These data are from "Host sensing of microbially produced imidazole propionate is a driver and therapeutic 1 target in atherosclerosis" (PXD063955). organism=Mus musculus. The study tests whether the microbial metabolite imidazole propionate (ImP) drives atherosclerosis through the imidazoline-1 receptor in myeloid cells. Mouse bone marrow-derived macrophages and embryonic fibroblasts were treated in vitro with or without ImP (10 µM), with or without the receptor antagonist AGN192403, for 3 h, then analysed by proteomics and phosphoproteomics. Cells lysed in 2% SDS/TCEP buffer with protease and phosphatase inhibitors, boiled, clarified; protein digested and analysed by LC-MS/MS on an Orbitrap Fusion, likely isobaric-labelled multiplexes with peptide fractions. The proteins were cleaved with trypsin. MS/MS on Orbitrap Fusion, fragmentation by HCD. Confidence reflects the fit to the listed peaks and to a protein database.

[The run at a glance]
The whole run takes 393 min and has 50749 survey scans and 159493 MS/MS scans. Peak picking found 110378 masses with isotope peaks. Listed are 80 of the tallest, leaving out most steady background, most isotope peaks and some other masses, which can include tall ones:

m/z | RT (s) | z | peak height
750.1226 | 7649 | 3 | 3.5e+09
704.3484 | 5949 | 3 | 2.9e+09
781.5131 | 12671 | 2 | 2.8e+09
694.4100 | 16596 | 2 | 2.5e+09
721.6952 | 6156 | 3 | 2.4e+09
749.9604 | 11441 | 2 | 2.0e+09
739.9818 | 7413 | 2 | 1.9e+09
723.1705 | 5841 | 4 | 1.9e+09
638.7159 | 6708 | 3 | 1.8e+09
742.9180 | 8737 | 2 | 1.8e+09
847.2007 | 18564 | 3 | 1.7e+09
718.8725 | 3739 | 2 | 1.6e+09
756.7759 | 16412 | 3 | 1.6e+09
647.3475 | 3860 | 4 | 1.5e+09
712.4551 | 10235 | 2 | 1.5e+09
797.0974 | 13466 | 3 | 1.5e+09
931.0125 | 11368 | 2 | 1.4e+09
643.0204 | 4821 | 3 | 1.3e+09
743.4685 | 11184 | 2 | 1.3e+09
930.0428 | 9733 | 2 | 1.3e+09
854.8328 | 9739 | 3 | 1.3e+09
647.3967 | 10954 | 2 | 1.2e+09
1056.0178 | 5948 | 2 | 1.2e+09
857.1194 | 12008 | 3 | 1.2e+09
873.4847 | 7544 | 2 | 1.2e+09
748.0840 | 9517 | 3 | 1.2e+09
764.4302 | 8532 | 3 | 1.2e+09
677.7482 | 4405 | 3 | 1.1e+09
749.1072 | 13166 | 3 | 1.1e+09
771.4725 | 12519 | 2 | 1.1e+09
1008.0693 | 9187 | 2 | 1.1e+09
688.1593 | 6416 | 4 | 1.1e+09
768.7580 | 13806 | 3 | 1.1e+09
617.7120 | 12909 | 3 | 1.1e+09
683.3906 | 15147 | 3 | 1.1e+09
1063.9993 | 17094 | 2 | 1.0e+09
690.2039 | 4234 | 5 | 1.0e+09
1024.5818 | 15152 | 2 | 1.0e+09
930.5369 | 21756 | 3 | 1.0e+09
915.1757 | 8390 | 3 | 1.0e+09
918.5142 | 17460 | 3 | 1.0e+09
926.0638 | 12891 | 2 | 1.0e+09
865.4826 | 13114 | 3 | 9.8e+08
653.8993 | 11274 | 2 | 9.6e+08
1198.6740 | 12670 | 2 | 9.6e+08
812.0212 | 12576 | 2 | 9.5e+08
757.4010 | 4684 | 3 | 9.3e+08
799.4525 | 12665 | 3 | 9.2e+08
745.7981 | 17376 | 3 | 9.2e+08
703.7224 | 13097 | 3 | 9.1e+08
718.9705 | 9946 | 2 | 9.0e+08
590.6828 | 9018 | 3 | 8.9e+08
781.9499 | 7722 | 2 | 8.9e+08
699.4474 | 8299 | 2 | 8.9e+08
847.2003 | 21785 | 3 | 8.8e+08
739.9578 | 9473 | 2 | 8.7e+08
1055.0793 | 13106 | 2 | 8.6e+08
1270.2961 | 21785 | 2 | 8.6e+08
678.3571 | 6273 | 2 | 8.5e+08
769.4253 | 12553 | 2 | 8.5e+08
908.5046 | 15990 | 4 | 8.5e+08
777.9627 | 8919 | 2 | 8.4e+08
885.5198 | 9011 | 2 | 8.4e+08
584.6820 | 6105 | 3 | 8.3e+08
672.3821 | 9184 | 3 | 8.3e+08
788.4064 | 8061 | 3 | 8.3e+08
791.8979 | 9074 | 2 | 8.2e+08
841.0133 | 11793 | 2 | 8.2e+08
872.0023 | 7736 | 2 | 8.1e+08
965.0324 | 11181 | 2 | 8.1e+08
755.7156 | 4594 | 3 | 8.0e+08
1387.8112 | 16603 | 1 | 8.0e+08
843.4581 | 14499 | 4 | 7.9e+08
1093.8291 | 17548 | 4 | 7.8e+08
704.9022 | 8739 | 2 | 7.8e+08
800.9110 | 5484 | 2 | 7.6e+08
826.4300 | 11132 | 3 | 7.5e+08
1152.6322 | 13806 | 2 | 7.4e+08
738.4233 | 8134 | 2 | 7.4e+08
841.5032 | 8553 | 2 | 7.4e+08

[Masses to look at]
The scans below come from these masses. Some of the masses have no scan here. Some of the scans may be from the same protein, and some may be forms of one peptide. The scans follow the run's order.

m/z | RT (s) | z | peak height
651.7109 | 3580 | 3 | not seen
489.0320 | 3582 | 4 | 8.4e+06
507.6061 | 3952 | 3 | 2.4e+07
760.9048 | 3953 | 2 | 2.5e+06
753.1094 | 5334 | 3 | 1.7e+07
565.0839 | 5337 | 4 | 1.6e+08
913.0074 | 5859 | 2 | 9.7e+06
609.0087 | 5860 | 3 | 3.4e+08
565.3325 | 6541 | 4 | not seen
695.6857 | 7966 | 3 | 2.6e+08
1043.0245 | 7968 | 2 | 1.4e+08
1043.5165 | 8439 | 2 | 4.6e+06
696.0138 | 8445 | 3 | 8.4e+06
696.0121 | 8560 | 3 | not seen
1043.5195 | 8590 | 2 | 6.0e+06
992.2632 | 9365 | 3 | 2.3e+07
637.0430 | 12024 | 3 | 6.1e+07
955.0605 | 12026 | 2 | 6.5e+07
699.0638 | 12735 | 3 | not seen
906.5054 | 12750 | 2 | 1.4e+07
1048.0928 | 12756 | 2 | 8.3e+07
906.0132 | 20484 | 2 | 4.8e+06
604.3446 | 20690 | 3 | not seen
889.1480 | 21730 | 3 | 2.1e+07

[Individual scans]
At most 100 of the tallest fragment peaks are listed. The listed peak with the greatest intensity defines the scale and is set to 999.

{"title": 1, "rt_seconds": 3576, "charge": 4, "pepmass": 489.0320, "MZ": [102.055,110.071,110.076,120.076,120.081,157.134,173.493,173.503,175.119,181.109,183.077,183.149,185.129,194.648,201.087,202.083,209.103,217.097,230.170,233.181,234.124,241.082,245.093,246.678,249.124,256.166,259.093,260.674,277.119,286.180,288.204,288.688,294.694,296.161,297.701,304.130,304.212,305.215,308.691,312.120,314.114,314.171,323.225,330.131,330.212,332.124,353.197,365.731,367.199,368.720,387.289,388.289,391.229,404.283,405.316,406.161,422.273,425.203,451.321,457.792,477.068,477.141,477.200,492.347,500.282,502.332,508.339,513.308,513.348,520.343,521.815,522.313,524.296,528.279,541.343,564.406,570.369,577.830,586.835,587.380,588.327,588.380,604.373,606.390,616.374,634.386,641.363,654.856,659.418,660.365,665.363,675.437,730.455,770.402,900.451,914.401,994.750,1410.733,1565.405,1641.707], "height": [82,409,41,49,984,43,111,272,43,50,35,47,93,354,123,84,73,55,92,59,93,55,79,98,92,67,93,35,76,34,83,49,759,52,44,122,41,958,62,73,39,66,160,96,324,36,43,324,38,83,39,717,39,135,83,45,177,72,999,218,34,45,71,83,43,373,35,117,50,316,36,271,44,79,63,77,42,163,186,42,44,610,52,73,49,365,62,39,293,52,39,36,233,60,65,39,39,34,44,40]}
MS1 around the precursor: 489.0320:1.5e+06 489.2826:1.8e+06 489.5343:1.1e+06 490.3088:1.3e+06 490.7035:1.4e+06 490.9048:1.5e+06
Peptide call: K(tmtpro)SNFEEALAAHK(tmtpro)
Certainty: confident, 99%
Also possible: none
Source protein: Protein disulfide-isomerase (P4hb, P09103)
Annotated peaks: y1 451.321, y2 588.380, y2++ 294.694, y3 659.418, y3++ 330.212, y4 730.455, y4++ 365.731, y5++ 422.273, y6++ 457.792, y7++ 522.313, y8++ 586.835, y9++ 660.365, b2 520.343, b2++ 260.674, b3 634.386, b4++ 391.229, y2-H2O 570.369, y2-NH3++ 286.180, y7-H2O++ 513.308, y8-H2O++ 577.830, b2-H2O 502.332, b3-H2O 616.374, b3-H2O++ 308.691, a1 405.316, a2 492.347, a3 606.390, AL-CO internal 157.134, AH-CO internal 181.109, EA-H2O internal 183.077, AL internal 185.129, EA internal 201.087, SN internal 202.083, AH internal 209.103, EE-H2O internal 241.082, FE-CO internal 249.124, ALA internal 256.166, EE internal 259.093, FE internal 277.119, EAL-H2O internal 296.161, EEA-H2O internal 312.120, EAL internal 314.171, EEA internal 330.131, FEE internal 406.161, FEEA internal 477.200, imm(E) 102.055, imm(H) 110.071, imm(F) 120.081, tag ion 305.215

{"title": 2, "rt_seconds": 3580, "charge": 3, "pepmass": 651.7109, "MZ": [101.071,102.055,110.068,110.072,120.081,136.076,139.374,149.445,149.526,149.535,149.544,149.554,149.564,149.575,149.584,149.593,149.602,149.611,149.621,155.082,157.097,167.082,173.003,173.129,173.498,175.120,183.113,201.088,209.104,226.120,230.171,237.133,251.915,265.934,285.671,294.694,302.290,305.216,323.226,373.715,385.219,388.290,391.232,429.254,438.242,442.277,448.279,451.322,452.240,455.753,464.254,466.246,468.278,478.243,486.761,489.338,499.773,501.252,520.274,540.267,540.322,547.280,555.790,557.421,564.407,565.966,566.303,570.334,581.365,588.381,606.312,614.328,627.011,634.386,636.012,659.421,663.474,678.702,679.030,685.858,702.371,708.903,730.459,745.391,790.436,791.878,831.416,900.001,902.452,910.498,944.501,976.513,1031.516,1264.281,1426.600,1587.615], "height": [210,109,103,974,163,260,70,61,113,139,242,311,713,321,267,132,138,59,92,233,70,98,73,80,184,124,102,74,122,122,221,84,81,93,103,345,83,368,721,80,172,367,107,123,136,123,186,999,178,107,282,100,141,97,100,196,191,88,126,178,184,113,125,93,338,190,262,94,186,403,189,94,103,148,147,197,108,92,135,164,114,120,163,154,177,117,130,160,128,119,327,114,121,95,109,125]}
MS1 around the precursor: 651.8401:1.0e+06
The same neutral mass as scan 1, in a different charge state and at about the same time. The peaks in common include scan 1's b3, b4++, y1, y2, y2++, y3 and y4.
Peptide call: K(tmtpro)SNFEEALAAHK(tmtpro)
Certainty: probable, 85%
Also possible: something else [unlikely, 15%]
Source protein: Protein disulfide-isomerase (P4hb, P09103)
Annotated peaks: y1 451.322, y2 588.381, y2++ 294.694, y3 659.421, y4 730.459, b3 634.386, b4++ 391.232, b5 910.498, b5++ 455.753, b6++ 520.274, b7++ 555.790, b7-NH3++ 547.280, imm(E) 102.055, imm(H) 110.072, imm(F) 120.081, tag ion 305.216

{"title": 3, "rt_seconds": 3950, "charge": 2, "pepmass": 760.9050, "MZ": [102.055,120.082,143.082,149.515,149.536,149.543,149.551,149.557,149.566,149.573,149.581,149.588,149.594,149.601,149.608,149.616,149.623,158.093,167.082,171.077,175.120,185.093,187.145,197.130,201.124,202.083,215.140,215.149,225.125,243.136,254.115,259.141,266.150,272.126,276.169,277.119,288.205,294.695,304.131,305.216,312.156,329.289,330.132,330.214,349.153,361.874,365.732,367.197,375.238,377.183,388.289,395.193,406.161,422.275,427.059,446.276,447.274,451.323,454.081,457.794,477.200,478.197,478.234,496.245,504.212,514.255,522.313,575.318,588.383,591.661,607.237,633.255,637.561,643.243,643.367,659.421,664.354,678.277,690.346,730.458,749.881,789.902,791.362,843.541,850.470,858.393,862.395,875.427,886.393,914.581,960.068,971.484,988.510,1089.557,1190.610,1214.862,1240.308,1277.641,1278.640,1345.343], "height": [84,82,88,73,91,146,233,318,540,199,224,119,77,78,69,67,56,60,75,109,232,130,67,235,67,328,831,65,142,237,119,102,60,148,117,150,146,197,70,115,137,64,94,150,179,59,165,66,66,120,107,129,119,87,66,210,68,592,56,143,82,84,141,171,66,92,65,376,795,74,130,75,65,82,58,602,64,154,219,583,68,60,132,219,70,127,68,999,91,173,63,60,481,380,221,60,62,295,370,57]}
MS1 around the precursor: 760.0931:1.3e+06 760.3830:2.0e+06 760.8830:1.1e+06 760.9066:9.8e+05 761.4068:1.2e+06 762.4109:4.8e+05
Against scan 1, the neutral mass is about 432.30 Da lighter. Recurring here: scan 1's y1, y2, y3, y4, y5++, y6++ and y7++. Shifted by that mass: that scan's b3 to 202.083 (b2 here).
Peptide call: SNFEEALAAHK(tmtpro)
Certainty: confident, 99%
Also possible: none
Source protein: Protein disulfide-isomerase (P4hb, P09103)
Annotated peaks: y1 451.323, y2 588.383, y3 659.421, y4 730.458, y5 843.541, y5++ 422.275, y6 914.581, y6++ 457.794, y7++ 522.313, b2 202.083, b3 349.153, b4 478.197, b5 607.237, b6 678.277, b7 791.362, b8 862.395, EEA internal 330.132, FEE internal 406.161, FEEA internal 477.200, imm(E) 102.055, imm(F) 120.082, tag ion 305.216

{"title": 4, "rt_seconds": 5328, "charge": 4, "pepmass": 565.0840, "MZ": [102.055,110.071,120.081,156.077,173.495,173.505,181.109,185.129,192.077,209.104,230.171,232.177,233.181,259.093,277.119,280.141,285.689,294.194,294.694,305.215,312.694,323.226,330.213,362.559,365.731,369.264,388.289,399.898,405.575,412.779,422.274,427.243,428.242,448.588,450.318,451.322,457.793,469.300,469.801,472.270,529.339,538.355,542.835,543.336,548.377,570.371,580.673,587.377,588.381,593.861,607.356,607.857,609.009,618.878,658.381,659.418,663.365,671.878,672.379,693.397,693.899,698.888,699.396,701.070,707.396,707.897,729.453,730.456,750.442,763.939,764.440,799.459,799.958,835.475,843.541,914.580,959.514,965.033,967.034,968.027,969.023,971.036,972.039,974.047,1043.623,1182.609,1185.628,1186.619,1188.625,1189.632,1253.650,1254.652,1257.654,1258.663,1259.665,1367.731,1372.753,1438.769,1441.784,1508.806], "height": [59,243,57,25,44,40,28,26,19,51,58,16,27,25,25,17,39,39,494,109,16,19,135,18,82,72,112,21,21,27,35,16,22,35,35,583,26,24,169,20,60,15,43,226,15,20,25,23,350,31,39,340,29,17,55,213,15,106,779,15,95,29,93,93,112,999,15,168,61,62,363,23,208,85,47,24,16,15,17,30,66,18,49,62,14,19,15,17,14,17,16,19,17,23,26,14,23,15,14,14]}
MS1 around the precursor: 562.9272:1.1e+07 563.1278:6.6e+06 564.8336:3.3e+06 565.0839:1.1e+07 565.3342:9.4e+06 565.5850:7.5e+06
Compared with scan 2, this peptide measures about 304.20 Da heavier. Shared peaks include scan 2's y1, y2, y2++, y3 and y4. Moved by the same mass, divided by the ion's charge: scan 2's b4++ to 543.336, b5++ to 607.857, b6++ to 672.379, b7++ to 707.897.
Peptide call: (tmtpro)-K(tmtpro)SNFEEALAAHK(tmtpro)
Certainty: confident, 99%
Also possible: none
Source protein: Protein disulfide-isomerase (P4hb, P09103)
Annotated peaks: y1 451.322, y2 588.381, y2++ 294.694, y3 659.418, y3++ 330.213, y4 730.456, y4++ 365.731, y5 843.541, y5++ 422.274, y6 914.580, y6++ 457.793, y7 1043.623, b1++ 369.264, b2++ 412.779, b3++ 469.801, b4++ 543.336, b5++ 607.857, b6++ 672.379, b7++ 707.897, b8++ 764.440, b9++ 799.958, b10++ 835.475, y2-H2O 570.371, b7-H2O++ 698.888, AH-CO internal 181.109, AL internal 185.129, AH internal 209.104, EE internal 259.093, FE internal 277.119, AAH internal 280.141, imm(E) 102.055, imm(H) 110.071, imm(F) 120.081, tag ion 305.215

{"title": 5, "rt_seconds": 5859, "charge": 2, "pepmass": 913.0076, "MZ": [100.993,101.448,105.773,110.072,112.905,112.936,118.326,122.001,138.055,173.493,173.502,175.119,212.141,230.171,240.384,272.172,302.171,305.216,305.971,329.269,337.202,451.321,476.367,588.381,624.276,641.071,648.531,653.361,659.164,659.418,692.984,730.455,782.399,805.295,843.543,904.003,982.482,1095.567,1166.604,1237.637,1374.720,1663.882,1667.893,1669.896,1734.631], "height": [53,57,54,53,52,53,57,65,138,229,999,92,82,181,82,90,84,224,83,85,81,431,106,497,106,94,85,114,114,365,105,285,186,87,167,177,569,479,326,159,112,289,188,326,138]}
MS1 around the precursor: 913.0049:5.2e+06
Against scan 3, this peptide measures about 304.21 Da heavier. The peaks in common include scan 3's y1, y2, y3, y4 and y5. Shifted by that mass: scan 3's b3 to 653.361, b4 to 782.399, b6 to 982.482, b7 to 1095.567, b8 to 1166.604.
Peptide call: (tmtpro)-SNFEEALAAHK(tmtpro)
Certainty: confident, 99%
Also possible: none
Source protein: Protein disulfide-isomerase (P4hb, P09103)
Annotated peaks: y1 451.321, y2 588.381, y3 659.418, y4 730.455, y5 843.543, b3 653.361, b4 782.399, b6 982.482, b7 1095.567, b8 1166.604, b9 1237.637, p-H2O++ 904.003, imm(H) 110.072, tag ion 305.216

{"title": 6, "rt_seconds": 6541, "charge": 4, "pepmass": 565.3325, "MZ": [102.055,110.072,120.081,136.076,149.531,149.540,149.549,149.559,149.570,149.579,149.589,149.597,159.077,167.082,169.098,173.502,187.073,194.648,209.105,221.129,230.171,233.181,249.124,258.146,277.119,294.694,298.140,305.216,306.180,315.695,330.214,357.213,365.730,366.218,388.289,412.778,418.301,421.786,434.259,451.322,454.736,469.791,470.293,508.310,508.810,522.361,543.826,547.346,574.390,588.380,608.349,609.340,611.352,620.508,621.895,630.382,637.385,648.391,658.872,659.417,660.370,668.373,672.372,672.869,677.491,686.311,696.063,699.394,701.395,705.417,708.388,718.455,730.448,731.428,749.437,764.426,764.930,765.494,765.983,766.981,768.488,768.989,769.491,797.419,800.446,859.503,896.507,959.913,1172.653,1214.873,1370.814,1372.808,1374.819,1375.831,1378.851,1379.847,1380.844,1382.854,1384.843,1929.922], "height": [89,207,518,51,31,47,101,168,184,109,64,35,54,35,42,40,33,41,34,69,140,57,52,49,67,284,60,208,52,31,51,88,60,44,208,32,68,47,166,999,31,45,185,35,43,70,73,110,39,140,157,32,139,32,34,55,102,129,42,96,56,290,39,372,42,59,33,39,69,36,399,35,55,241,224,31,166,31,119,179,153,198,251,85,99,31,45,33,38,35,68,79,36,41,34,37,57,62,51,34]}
Against scan 4, the neutral mass is about 0.99 Da heavier. Recurring here: scan 4's b2++, y1, y2, y2++, y3, y3++, y4 and y4++. Shifted by that mass, divided by the ion's charge: that scan's b3++ to 470.293, b4++ to 543.826, b5++ to 608.349, b6++ to 672.869, b7++ to 708.388.
Peptide call: (tmtpro)-K(tmtpro)SN(deam)FEEALAAHK(tmtpro)
Certainty: confident, 99%
Also possible: none
Source protein: Protein disulfide-isomerase (P4hb, P09103)
Annotated peaks: y1 451.322, y2 588.380, y2++ 294.694, y3 659.417, y3++ 330.214, y4 730.448, y4++ 365.730, y8 1172.653, y9++ 660.370, b2++ 412.778, b3++ 470.293, b4++ 543.826, b5++ 608.349, b6++ 672.869, b7++ 708.388, b8++ 764.930, b9++ 800.446, y4-NH3++ 357.213, imm(E) 102.055, imm(H) 110.072, imm(F) 120.081, tag ion 305.216

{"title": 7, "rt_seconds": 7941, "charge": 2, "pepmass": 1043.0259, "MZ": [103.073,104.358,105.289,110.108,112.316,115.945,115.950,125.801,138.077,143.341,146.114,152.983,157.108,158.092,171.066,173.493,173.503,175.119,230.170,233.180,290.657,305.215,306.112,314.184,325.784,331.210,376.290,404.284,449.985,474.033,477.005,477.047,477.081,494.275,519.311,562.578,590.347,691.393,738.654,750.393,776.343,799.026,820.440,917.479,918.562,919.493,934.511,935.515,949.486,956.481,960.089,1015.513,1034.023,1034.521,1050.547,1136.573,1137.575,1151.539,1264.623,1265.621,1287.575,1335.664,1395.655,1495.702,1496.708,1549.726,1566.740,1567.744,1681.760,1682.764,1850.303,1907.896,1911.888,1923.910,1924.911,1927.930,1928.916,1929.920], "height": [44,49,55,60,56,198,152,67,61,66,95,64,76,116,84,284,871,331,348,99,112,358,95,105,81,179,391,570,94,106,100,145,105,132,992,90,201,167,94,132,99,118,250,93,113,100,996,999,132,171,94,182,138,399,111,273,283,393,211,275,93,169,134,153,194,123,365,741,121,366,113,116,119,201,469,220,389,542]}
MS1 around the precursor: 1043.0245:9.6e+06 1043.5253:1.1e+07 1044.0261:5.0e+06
Peptide call: (tmtpro)-VDATEESDLAQQYGVR
Certainty: confident, 99%
Also possible: none
Source protein: Protein disulfide-isomerase (P4hb, P09103)
Annotated peaks: y1 175.119, y3 331.210, y4 494.275, y6 750.393, y8 934.511, y10 1136.573, y11 1265.621, y13 1495.702, y14 1566.740, y15 1681.760, b1 404.284, b2 519.311, b3 590.347, b4 691.393, b5 820.440, b6 949.486, b8 1151.539, b9 1264.623, b10 1335.664, y1-H2O 157.108, y1-NH3 158.092, y3-NH3 314.184, y8-NH3 917.479, y14-NH3 1549.726, a1 376.290, p-H2O++ 1034.023, p-NH3++ 1034.521, tag ion 305.215, y8 isotope 935.515, y10 isotope 1137.575, y13 isotope 1496.708

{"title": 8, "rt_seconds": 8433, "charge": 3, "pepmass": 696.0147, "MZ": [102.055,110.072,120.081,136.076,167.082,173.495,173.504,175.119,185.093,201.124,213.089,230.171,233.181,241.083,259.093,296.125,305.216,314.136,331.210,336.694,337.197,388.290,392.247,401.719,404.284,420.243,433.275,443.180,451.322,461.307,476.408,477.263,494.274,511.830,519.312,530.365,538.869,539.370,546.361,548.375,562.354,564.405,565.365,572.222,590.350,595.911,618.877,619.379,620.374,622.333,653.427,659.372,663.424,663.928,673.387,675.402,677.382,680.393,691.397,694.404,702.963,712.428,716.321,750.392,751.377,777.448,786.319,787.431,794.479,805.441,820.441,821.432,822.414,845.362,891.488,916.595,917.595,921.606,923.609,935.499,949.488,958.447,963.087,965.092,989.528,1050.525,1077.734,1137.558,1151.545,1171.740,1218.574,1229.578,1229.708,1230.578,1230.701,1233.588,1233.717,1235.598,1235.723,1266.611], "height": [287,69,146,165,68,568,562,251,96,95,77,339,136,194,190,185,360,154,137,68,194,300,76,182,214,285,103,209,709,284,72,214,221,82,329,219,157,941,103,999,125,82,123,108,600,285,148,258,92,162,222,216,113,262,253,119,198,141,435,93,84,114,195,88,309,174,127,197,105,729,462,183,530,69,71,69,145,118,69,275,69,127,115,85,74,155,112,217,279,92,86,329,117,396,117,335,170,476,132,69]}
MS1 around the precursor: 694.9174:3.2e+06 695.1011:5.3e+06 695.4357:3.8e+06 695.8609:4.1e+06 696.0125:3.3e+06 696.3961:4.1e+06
Relative to scan 7, this peptide measures about 0.99 Da heavier. Recurring here: that scan's b3, b4, b5, b6, b8, y1, y3 and y4. Shifted by that mass: scan 7's y6 to 751.377, y8 to 935.499, y10 to 1137.558, y11 to 1266.611.
Peptide call: (tmtpro)-VDATEESDLAQ(deam)QYGVR
Certainty: probable, 95%
Also possible: none
Source protein: Protein disulfide-isomerase (P4hb, P09103)
Annotated peaks: y1 175.119, y3 331.210, y4 494.274, y5 622.333, y6 751.377, y7 822.414, y8 935.499, y9 1050.525, y10 1137.558, y11 1266.611, b1 404.284, b2 519.312, b3 590.350, b4 691.397, b5 820.441, b6 949.488, b8 1151.545, b4-H2O 673.387, a3 562.354, imm(E) 102.055, imm(Y) 136.076, tag ion 305.216

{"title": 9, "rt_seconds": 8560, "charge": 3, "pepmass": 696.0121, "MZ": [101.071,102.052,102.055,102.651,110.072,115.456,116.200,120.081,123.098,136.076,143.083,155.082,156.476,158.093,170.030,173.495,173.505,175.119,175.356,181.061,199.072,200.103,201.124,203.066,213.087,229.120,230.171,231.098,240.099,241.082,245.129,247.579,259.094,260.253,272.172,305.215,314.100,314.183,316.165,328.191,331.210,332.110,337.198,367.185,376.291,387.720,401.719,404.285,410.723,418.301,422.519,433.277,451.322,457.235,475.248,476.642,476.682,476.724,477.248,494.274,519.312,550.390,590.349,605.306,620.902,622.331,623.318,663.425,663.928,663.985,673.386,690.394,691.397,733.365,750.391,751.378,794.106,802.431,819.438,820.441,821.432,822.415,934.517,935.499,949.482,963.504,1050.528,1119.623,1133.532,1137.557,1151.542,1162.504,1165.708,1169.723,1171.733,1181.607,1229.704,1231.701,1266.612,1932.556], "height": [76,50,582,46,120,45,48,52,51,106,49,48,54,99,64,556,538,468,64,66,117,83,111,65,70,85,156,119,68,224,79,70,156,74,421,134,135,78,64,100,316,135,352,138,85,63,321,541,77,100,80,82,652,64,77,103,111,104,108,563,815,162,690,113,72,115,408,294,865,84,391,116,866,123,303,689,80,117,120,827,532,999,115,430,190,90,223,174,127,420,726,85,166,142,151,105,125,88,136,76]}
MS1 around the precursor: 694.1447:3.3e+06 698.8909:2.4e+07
Same precursor as scan 8, but 2 min later. A modification may sit on another residue here, which would move the fragments between the two sites. Shared peaks include scan 8's y3, y4, y6, y7, y8, y9, y10 and y11.
Peptide call: (tmtpro)-VDATEESDLAQQ(deam)YGVR
Certainty: likely, 65%
Also possible: (tmtpro)-VDATEESDLAQ(deam)QYGVR [unlikely, 35%]
These differ only in where the modification sits.
Source protein: Protein disulfide-isomerase (P4hb, P09103)
Annotated peaks for the leading candidate: y1 175.119, y3 331.210, y4 494.274, y5 623.318, y6 751.378, y7 822.415, y8 935.499, y9 1050.528, y10 1137.557, y11 1266.612, b1 404.285, b2 519.312, b3 590.349, b4 691.397, b5 820.441, b6 949.482, b8 1151.542, y1-NH3 158.093, y3-NH3 314.183, y4-NH3 477.248, b4-H2O 673.386, b5-H2O 802.431, b8-H2O 1133.532, a1 376.291, AQ internal 200.103, DL-CO internal 201.124, SD internal 203.066, TE-H2O internal 213.087, DL internal 229.120, TE internal 231.098, EE-H2O internal 241.082, EE internal 259.094, ESD-H2O internal 314.100, ESD internal 332.110, imm(Q) 101.071, imm(E) 102.055, imm(Y) 136.076, tag ion 305.215

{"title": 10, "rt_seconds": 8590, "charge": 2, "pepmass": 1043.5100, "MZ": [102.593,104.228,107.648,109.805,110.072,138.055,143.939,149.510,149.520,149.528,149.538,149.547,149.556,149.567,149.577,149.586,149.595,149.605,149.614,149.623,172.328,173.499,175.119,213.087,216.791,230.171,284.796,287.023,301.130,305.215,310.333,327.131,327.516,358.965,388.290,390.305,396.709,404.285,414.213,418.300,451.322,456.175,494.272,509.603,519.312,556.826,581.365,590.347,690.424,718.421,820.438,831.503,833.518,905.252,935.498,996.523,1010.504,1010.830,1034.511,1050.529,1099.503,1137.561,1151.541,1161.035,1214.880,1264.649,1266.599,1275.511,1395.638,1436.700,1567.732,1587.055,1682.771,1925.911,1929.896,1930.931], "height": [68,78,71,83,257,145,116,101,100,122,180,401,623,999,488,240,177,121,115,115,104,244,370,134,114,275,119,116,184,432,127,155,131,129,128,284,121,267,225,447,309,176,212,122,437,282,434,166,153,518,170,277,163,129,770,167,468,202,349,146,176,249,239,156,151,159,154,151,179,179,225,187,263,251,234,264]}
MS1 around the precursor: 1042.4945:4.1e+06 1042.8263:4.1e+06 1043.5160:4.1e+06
Same neutral mass as scan 8, at another charge, but 3 min later. A modification may sit on another residue here, which would move the fragments between the two sites. Recurring here: scan 8's b5, b8, y1, y4, y8, y9, y10 and y11.
Peptide call: (tmtpro)-VDATEESDLAQQ(deam)YGVR
Certainty: possible, 55%
Also possible: (tmtpro)-VDATEESDLAQ(deam)QYGVR [unlikely, 35%]
These differ only in where the modification sits.
Source protein: Protein disulfide-isomerase (P4hb, P09103)
Annotated peaks for the leading candidate: y1 175.119, y4 494.272, y8 935.498, y9 1050.529, y10 1137.561, y11 1266.599, y12 1395.638, y14 1567.732, y15 1682.771, b1 404.285, b2 519.312, b3 590.347, b5 820.438, b8 1151.541, p-H2O++ 1034.511, tag ion 305.215

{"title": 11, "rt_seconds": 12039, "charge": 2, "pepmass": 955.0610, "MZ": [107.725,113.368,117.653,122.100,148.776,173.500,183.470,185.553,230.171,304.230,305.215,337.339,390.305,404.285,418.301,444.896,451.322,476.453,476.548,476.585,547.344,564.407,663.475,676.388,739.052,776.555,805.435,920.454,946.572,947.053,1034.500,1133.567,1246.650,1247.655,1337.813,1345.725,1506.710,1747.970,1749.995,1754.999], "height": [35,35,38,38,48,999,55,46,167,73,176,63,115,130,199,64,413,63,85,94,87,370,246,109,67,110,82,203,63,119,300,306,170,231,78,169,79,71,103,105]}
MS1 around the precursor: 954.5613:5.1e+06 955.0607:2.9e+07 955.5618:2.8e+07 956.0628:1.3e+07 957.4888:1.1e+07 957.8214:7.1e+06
Peptide call: (tmtpro)-LEEEDNVLVLK(tmtpro)
Certainty: confident, 99%
Also possible: none
Source protein: Protein disulfide-isomerase (P4hb, P09103)
Annotated peaks: y1 451.322, y2 564.407, y3 663.475, y4 776.555, b1 418.301, b2 547.344, b3 676.388, b4 805.435, b5 920.454, b6 1034.500, b7 1133.567, b8 1246.650, b9 1345.725, a1 390.305, tag ion 305.215, b8 isotope 1247.655

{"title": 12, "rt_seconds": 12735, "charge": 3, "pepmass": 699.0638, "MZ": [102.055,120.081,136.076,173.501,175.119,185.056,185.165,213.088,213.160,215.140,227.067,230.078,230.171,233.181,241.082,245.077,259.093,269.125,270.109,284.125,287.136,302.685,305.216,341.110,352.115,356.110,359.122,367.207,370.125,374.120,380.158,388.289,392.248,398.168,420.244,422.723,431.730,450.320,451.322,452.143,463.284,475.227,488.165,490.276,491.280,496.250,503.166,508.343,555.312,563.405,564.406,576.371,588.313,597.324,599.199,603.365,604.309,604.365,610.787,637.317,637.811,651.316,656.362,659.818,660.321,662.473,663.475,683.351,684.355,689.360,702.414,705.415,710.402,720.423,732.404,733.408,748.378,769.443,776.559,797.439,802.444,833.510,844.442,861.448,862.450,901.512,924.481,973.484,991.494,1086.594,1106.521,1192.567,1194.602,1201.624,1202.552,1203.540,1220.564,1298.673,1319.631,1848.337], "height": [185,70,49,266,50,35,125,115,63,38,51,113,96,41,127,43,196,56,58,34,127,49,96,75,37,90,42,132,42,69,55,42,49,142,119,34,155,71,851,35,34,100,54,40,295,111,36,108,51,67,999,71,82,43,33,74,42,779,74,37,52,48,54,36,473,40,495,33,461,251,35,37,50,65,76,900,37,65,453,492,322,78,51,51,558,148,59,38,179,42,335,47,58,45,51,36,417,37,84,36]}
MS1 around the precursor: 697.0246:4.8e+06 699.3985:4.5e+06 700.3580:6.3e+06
Compared with scan 11, the neutral mass is about 186.06 Da heavier. Shared peaks include scan 11's y1, y2, y3 and y4. Moved by the same mass: scan 11's b1 to 604.365 (b3 here), b2 to 733.408 (b4 here), b3 to 862.450 (b5 here), b4 to 991.494 (b6 here), b5 to 1106.521 (b7 here).
Peptide call: (tmtpro)-DALEEEDNVLVLK(tmtpro)
Certainty: confident, 99%
Also possible: none
Source protein: Protein disulfide-isomerase (P4hb, P09103)
Annotated peaks: y1 451.322, y2 564.406, y3 663.475, y4 776.559, b1 420.244, b2 491.280, b3 604.365, b4 733.408, b5 862.450, b6 991.494, b7 1106.521, b8 1220.564, b9 1319.631, b5-H2O 844.442, b6-H2O 973.484, b8-H2O 1202.552, b8-NH3 1203.540, a1 392.248, a2 463.284, a3 576.371, a4 705.415, a8 1192.567, VL-CO internal 185.165, VL internal 213.160, ED-H2O internal 227.067, DN internal 230.078, EE-H2O internal 241.082, ED internal 245.077, EE internal 259.093, EDN-H2O internal 341.110, EED-H2O internal 356.110, EDN internal 359.122, EED internal 374.120, EEDN internal 488.165, EEED internal 503.166, imm(E) 102.055, tag ion 305.216

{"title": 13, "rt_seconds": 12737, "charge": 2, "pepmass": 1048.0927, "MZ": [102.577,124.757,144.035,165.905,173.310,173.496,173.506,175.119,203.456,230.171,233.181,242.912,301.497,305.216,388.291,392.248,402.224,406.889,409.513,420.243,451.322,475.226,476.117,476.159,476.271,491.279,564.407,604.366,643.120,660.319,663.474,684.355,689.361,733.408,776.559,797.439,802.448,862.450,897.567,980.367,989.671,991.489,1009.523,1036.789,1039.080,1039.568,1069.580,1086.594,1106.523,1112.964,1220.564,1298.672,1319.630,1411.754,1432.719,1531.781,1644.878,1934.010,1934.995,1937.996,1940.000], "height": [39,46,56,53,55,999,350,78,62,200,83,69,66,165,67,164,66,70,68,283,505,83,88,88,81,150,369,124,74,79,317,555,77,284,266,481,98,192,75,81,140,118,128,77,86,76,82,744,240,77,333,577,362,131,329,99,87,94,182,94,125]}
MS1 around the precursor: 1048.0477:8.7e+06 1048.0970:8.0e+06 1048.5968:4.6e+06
The same neutral mass as scan 12, in a different charge state and at about the same time. Recurring here: that scan's b6, b7, b8, b9, y1, y2, y3 and y4.
Peptide call: (tmtpro)-DALEEEDNVLVLK(tmtpro)
Certainty: confident, 99%
Also possible: none
Source protein: Protein disulfide-isomerase (P4hb, P09103)
Annotated peaks: y1 451.322, y2 564.407, y3 663.474, y4 776.559, y6 989.671, b1 420.243, b2 491.279, b3 604.366, b4 733.408, b5 862.450, b6 991.489, b7 1106.523, b8 1220.564, b9 1319.630, b10 1432.719, b11 1531.781, b12 1644.878, a1 392.248, p-H2O++ 1039.080, tag ion 305.216

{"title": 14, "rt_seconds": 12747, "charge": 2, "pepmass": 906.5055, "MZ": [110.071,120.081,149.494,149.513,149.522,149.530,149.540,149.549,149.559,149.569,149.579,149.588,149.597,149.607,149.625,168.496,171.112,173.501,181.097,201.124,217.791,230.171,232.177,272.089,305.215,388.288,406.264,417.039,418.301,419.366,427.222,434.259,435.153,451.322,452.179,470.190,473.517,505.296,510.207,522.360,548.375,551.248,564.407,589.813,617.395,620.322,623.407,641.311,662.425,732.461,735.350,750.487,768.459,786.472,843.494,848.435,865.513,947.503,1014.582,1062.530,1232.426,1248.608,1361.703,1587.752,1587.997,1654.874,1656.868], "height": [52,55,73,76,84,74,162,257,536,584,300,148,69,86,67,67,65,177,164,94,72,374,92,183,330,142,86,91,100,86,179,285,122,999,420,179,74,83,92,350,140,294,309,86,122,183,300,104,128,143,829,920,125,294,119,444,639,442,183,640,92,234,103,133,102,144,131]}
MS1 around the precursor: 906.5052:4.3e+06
Peptide call: (tmtpro)-EADDIVN(deam)WLK(tmtpro)
Certainty: confident, 99%
Also possible: none
Source protein: Protein disulfide-isomerase (P4hb, P09103)
Annotated peaks: y1 451.322, y2 564.407, y3 750.487, y4 865.513, b1 434.259, b2 505.296, b3 620.322, b4 735.350, b5 848.435, b6 947.503, b7 1062.530, b8 1248.608, b9 1361.703, a1 406.264, tag ion 305.215

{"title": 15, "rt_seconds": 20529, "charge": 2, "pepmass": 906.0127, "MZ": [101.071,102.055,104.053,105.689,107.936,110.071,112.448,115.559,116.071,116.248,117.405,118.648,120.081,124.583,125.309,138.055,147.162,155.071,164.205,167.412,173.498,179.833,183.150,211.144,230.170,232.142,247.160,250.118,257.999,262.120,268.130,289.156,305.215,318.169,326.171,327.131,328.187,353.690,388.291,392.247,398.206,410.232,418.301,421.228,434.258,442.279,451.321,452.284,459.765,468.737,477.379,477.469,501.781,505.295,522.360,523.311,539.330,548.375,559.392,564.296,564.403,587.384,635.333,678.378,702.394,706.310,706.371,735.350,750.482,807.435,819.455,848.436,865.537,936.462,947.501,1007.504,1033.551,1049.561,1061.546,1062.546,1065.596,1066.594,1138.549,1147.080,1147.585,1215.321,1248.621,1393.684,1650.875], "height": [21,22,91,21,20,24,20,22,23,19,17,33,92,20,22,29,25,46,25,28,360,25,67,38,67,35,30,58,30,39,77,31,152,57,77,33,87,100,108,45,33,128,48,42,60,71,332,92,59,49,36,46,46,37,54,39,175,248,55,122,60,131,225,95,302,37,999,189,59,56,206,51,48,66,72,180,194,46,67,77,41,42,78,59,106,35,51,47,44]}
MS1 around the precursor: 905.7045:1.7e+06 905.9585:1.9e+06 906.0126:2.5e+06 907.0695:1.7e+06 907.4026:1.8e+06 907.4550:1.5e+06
Relative to scan 14, the neutral mass is about 0.99 Da lighter. The peaks in common include that scan's b1, b2, b4, b5, b6, y1, y2 and y3. Moved by the same mass: scan 14's b7 to 1061.546.
Peptide call: (tmtpro)-EADDIVNWLK(tmtpro)
Certainty: probable, 90%
Also possible: none
Source protein: Protein disulfide-isomerase (P4hb, P09103)
Annotated peaks: y1 451.321, y2 564.403, y3 750.482, b1 434.258, b2 505.295, b4 735.350, b5 848.436, b6 947.501, b7 1061.546, imm(E) 102.055, tag ion 305.215, b7 isotope 1062.546
Likely also present: (tmtpro)-SGDAAIVDMVPGK(tmtpro)PM(ox)C(cam)VESFSDYPPLGR/4 at m/z 905.71, with y2 232.142, y4 442.279, y5 539.330, b3 564.296, b4 635.333, y6 702.394, b5 706.371, b6 819.455, b8 1033.551, y10 1138.549

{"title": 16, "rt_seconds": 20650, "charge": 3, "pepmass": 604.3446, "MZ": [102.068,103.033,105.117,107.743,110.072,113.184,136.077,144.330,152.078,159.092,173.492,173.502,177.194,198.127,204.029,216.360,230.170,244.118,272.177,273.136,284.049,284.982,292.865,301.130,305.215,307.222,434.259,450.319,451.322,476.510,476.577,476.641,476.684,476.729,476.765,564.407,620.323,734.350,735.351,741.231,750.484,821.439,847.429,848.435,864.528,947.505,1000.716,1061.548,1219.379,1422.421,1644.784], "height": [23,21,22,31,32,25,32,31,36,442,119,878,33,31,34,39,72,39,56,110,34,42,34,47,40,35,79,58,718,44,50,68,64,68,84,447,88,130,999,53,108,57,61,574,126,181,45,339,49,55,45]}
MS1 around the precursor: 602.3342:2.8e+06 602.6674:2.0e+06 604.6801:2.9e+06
The same neutral mass as scan 15, in a different charge state, but 2 min later. Recurring here: scan 15's b1, b4, b5, b6, b7, y1, y2 and y3.
Peptide call: (tmtpro)-EADDIVNWLK(tmtpro)
Certainty: confident, 99%
Also possible: none
Source protein: Protein disulfide-isomerase (P4hb, P09103)
Annotated peaks: y1 451.322, y2 564.407, y3 750.484, y4 864.528, b1 434.259, b3 620.323, b4 735.351, b5 848.435, b6 947.505, b7 1061.548, NW-CO internal 273.136, NW internal 301.130, imm(W) 159.092, tag ion 305.215

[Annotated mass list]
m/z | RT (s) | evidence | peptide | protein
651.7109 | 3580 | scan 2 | K(tmtpro)SNFEEALAAHK(tmtpro) | P4hb
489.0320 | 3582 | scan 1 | K(tmtpro)SNFEEALAAHK(tmtpro) | P4hb
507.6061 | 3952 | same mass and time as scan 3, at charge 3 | SNFEEALAAHK(tmtpro) | P4hb
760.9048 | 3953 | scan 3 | SNFEEALAAHK(tmtpro) | P4hb
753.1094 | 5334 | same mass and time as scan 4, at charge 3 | (tmtpro)-K(tmtpro)SNFEEALAAHK(tmtpro) | P4hb
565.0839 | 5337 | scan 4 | (tmtpro)-K(tmtpro)SNFEEALAAHK(tmtpro) | P4hb
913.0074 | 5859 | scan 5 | (tmtpro)-SNFEEALAAHK(tmtpro) | P4hb
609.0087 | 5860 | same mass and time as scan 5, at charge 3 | (tmtpro)-SNFEEALAAHK(tmtpro) | P4hb
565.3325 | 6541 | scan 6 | (tmtpro)-K(tmtpro)SN(deam)FEEALAAHK(tmtpro) | P4hb
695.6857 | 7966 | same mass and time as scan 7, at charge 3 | (tmtpro)-VDATEESDLAQQYGVR | P4hb
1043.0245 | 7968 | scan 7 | (tmtpro)-VDATEESDLAQQYGVR | P4hb
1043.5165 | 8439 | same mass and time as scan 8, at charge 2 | (tmtpro)-VDATEESDLAQ(deam)QYGVR | P4hb
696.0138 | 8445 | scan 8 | (tmtpro)-VDATEESDLAQ(deam)QYGVR | P4hb
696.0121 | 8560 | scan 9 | (tmtpro)-VDATEESDLAQQ(deam)YGVR (site uncertain) | P4hb
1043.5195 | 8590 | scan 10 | (tmtpro)-VDATEESDLAQQ(deam)YGVR (site uncertain) | P4hb
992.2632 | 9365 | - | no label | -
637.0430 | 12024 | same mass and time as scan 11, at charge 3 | (tmtpro)-LEEEDNVLVLK(tmtpro) | P4hb
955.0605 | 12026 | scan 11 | (tmtpro)-LEEEDNVLVLK(tmtpro) | P4hb
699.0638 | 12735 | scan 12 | (tmtpro)-DALEEEDNVLVLK(tmtpro) | P4hb
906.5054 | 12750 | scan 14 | (tmtpro)-EADDIVN(deam)WLK(tmtpro) | P4hb
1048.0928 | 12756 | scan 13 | (tmtpro)-DALEEEDNVLVLK(tmtpro) | P4hb
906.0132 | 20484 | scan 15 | (tmtpro)-EADDIVNWLK(tmtpro) | P4hb
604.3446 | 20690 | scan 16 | (tmtpro)-EADDIVNWLK(tmtpro) | P4hb
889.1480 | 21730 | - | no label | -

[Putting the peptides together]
- Scans 1, 2, 3, 4, 5, 6, 7, 8, 9, 10, 11, 12, 13, 14, 15 and 16: 6 peptides of Protein disulfide-isomerase (P4hb, P09103). These scans cover residues 20-44, 84-99 and 123-132 of its 509 residues.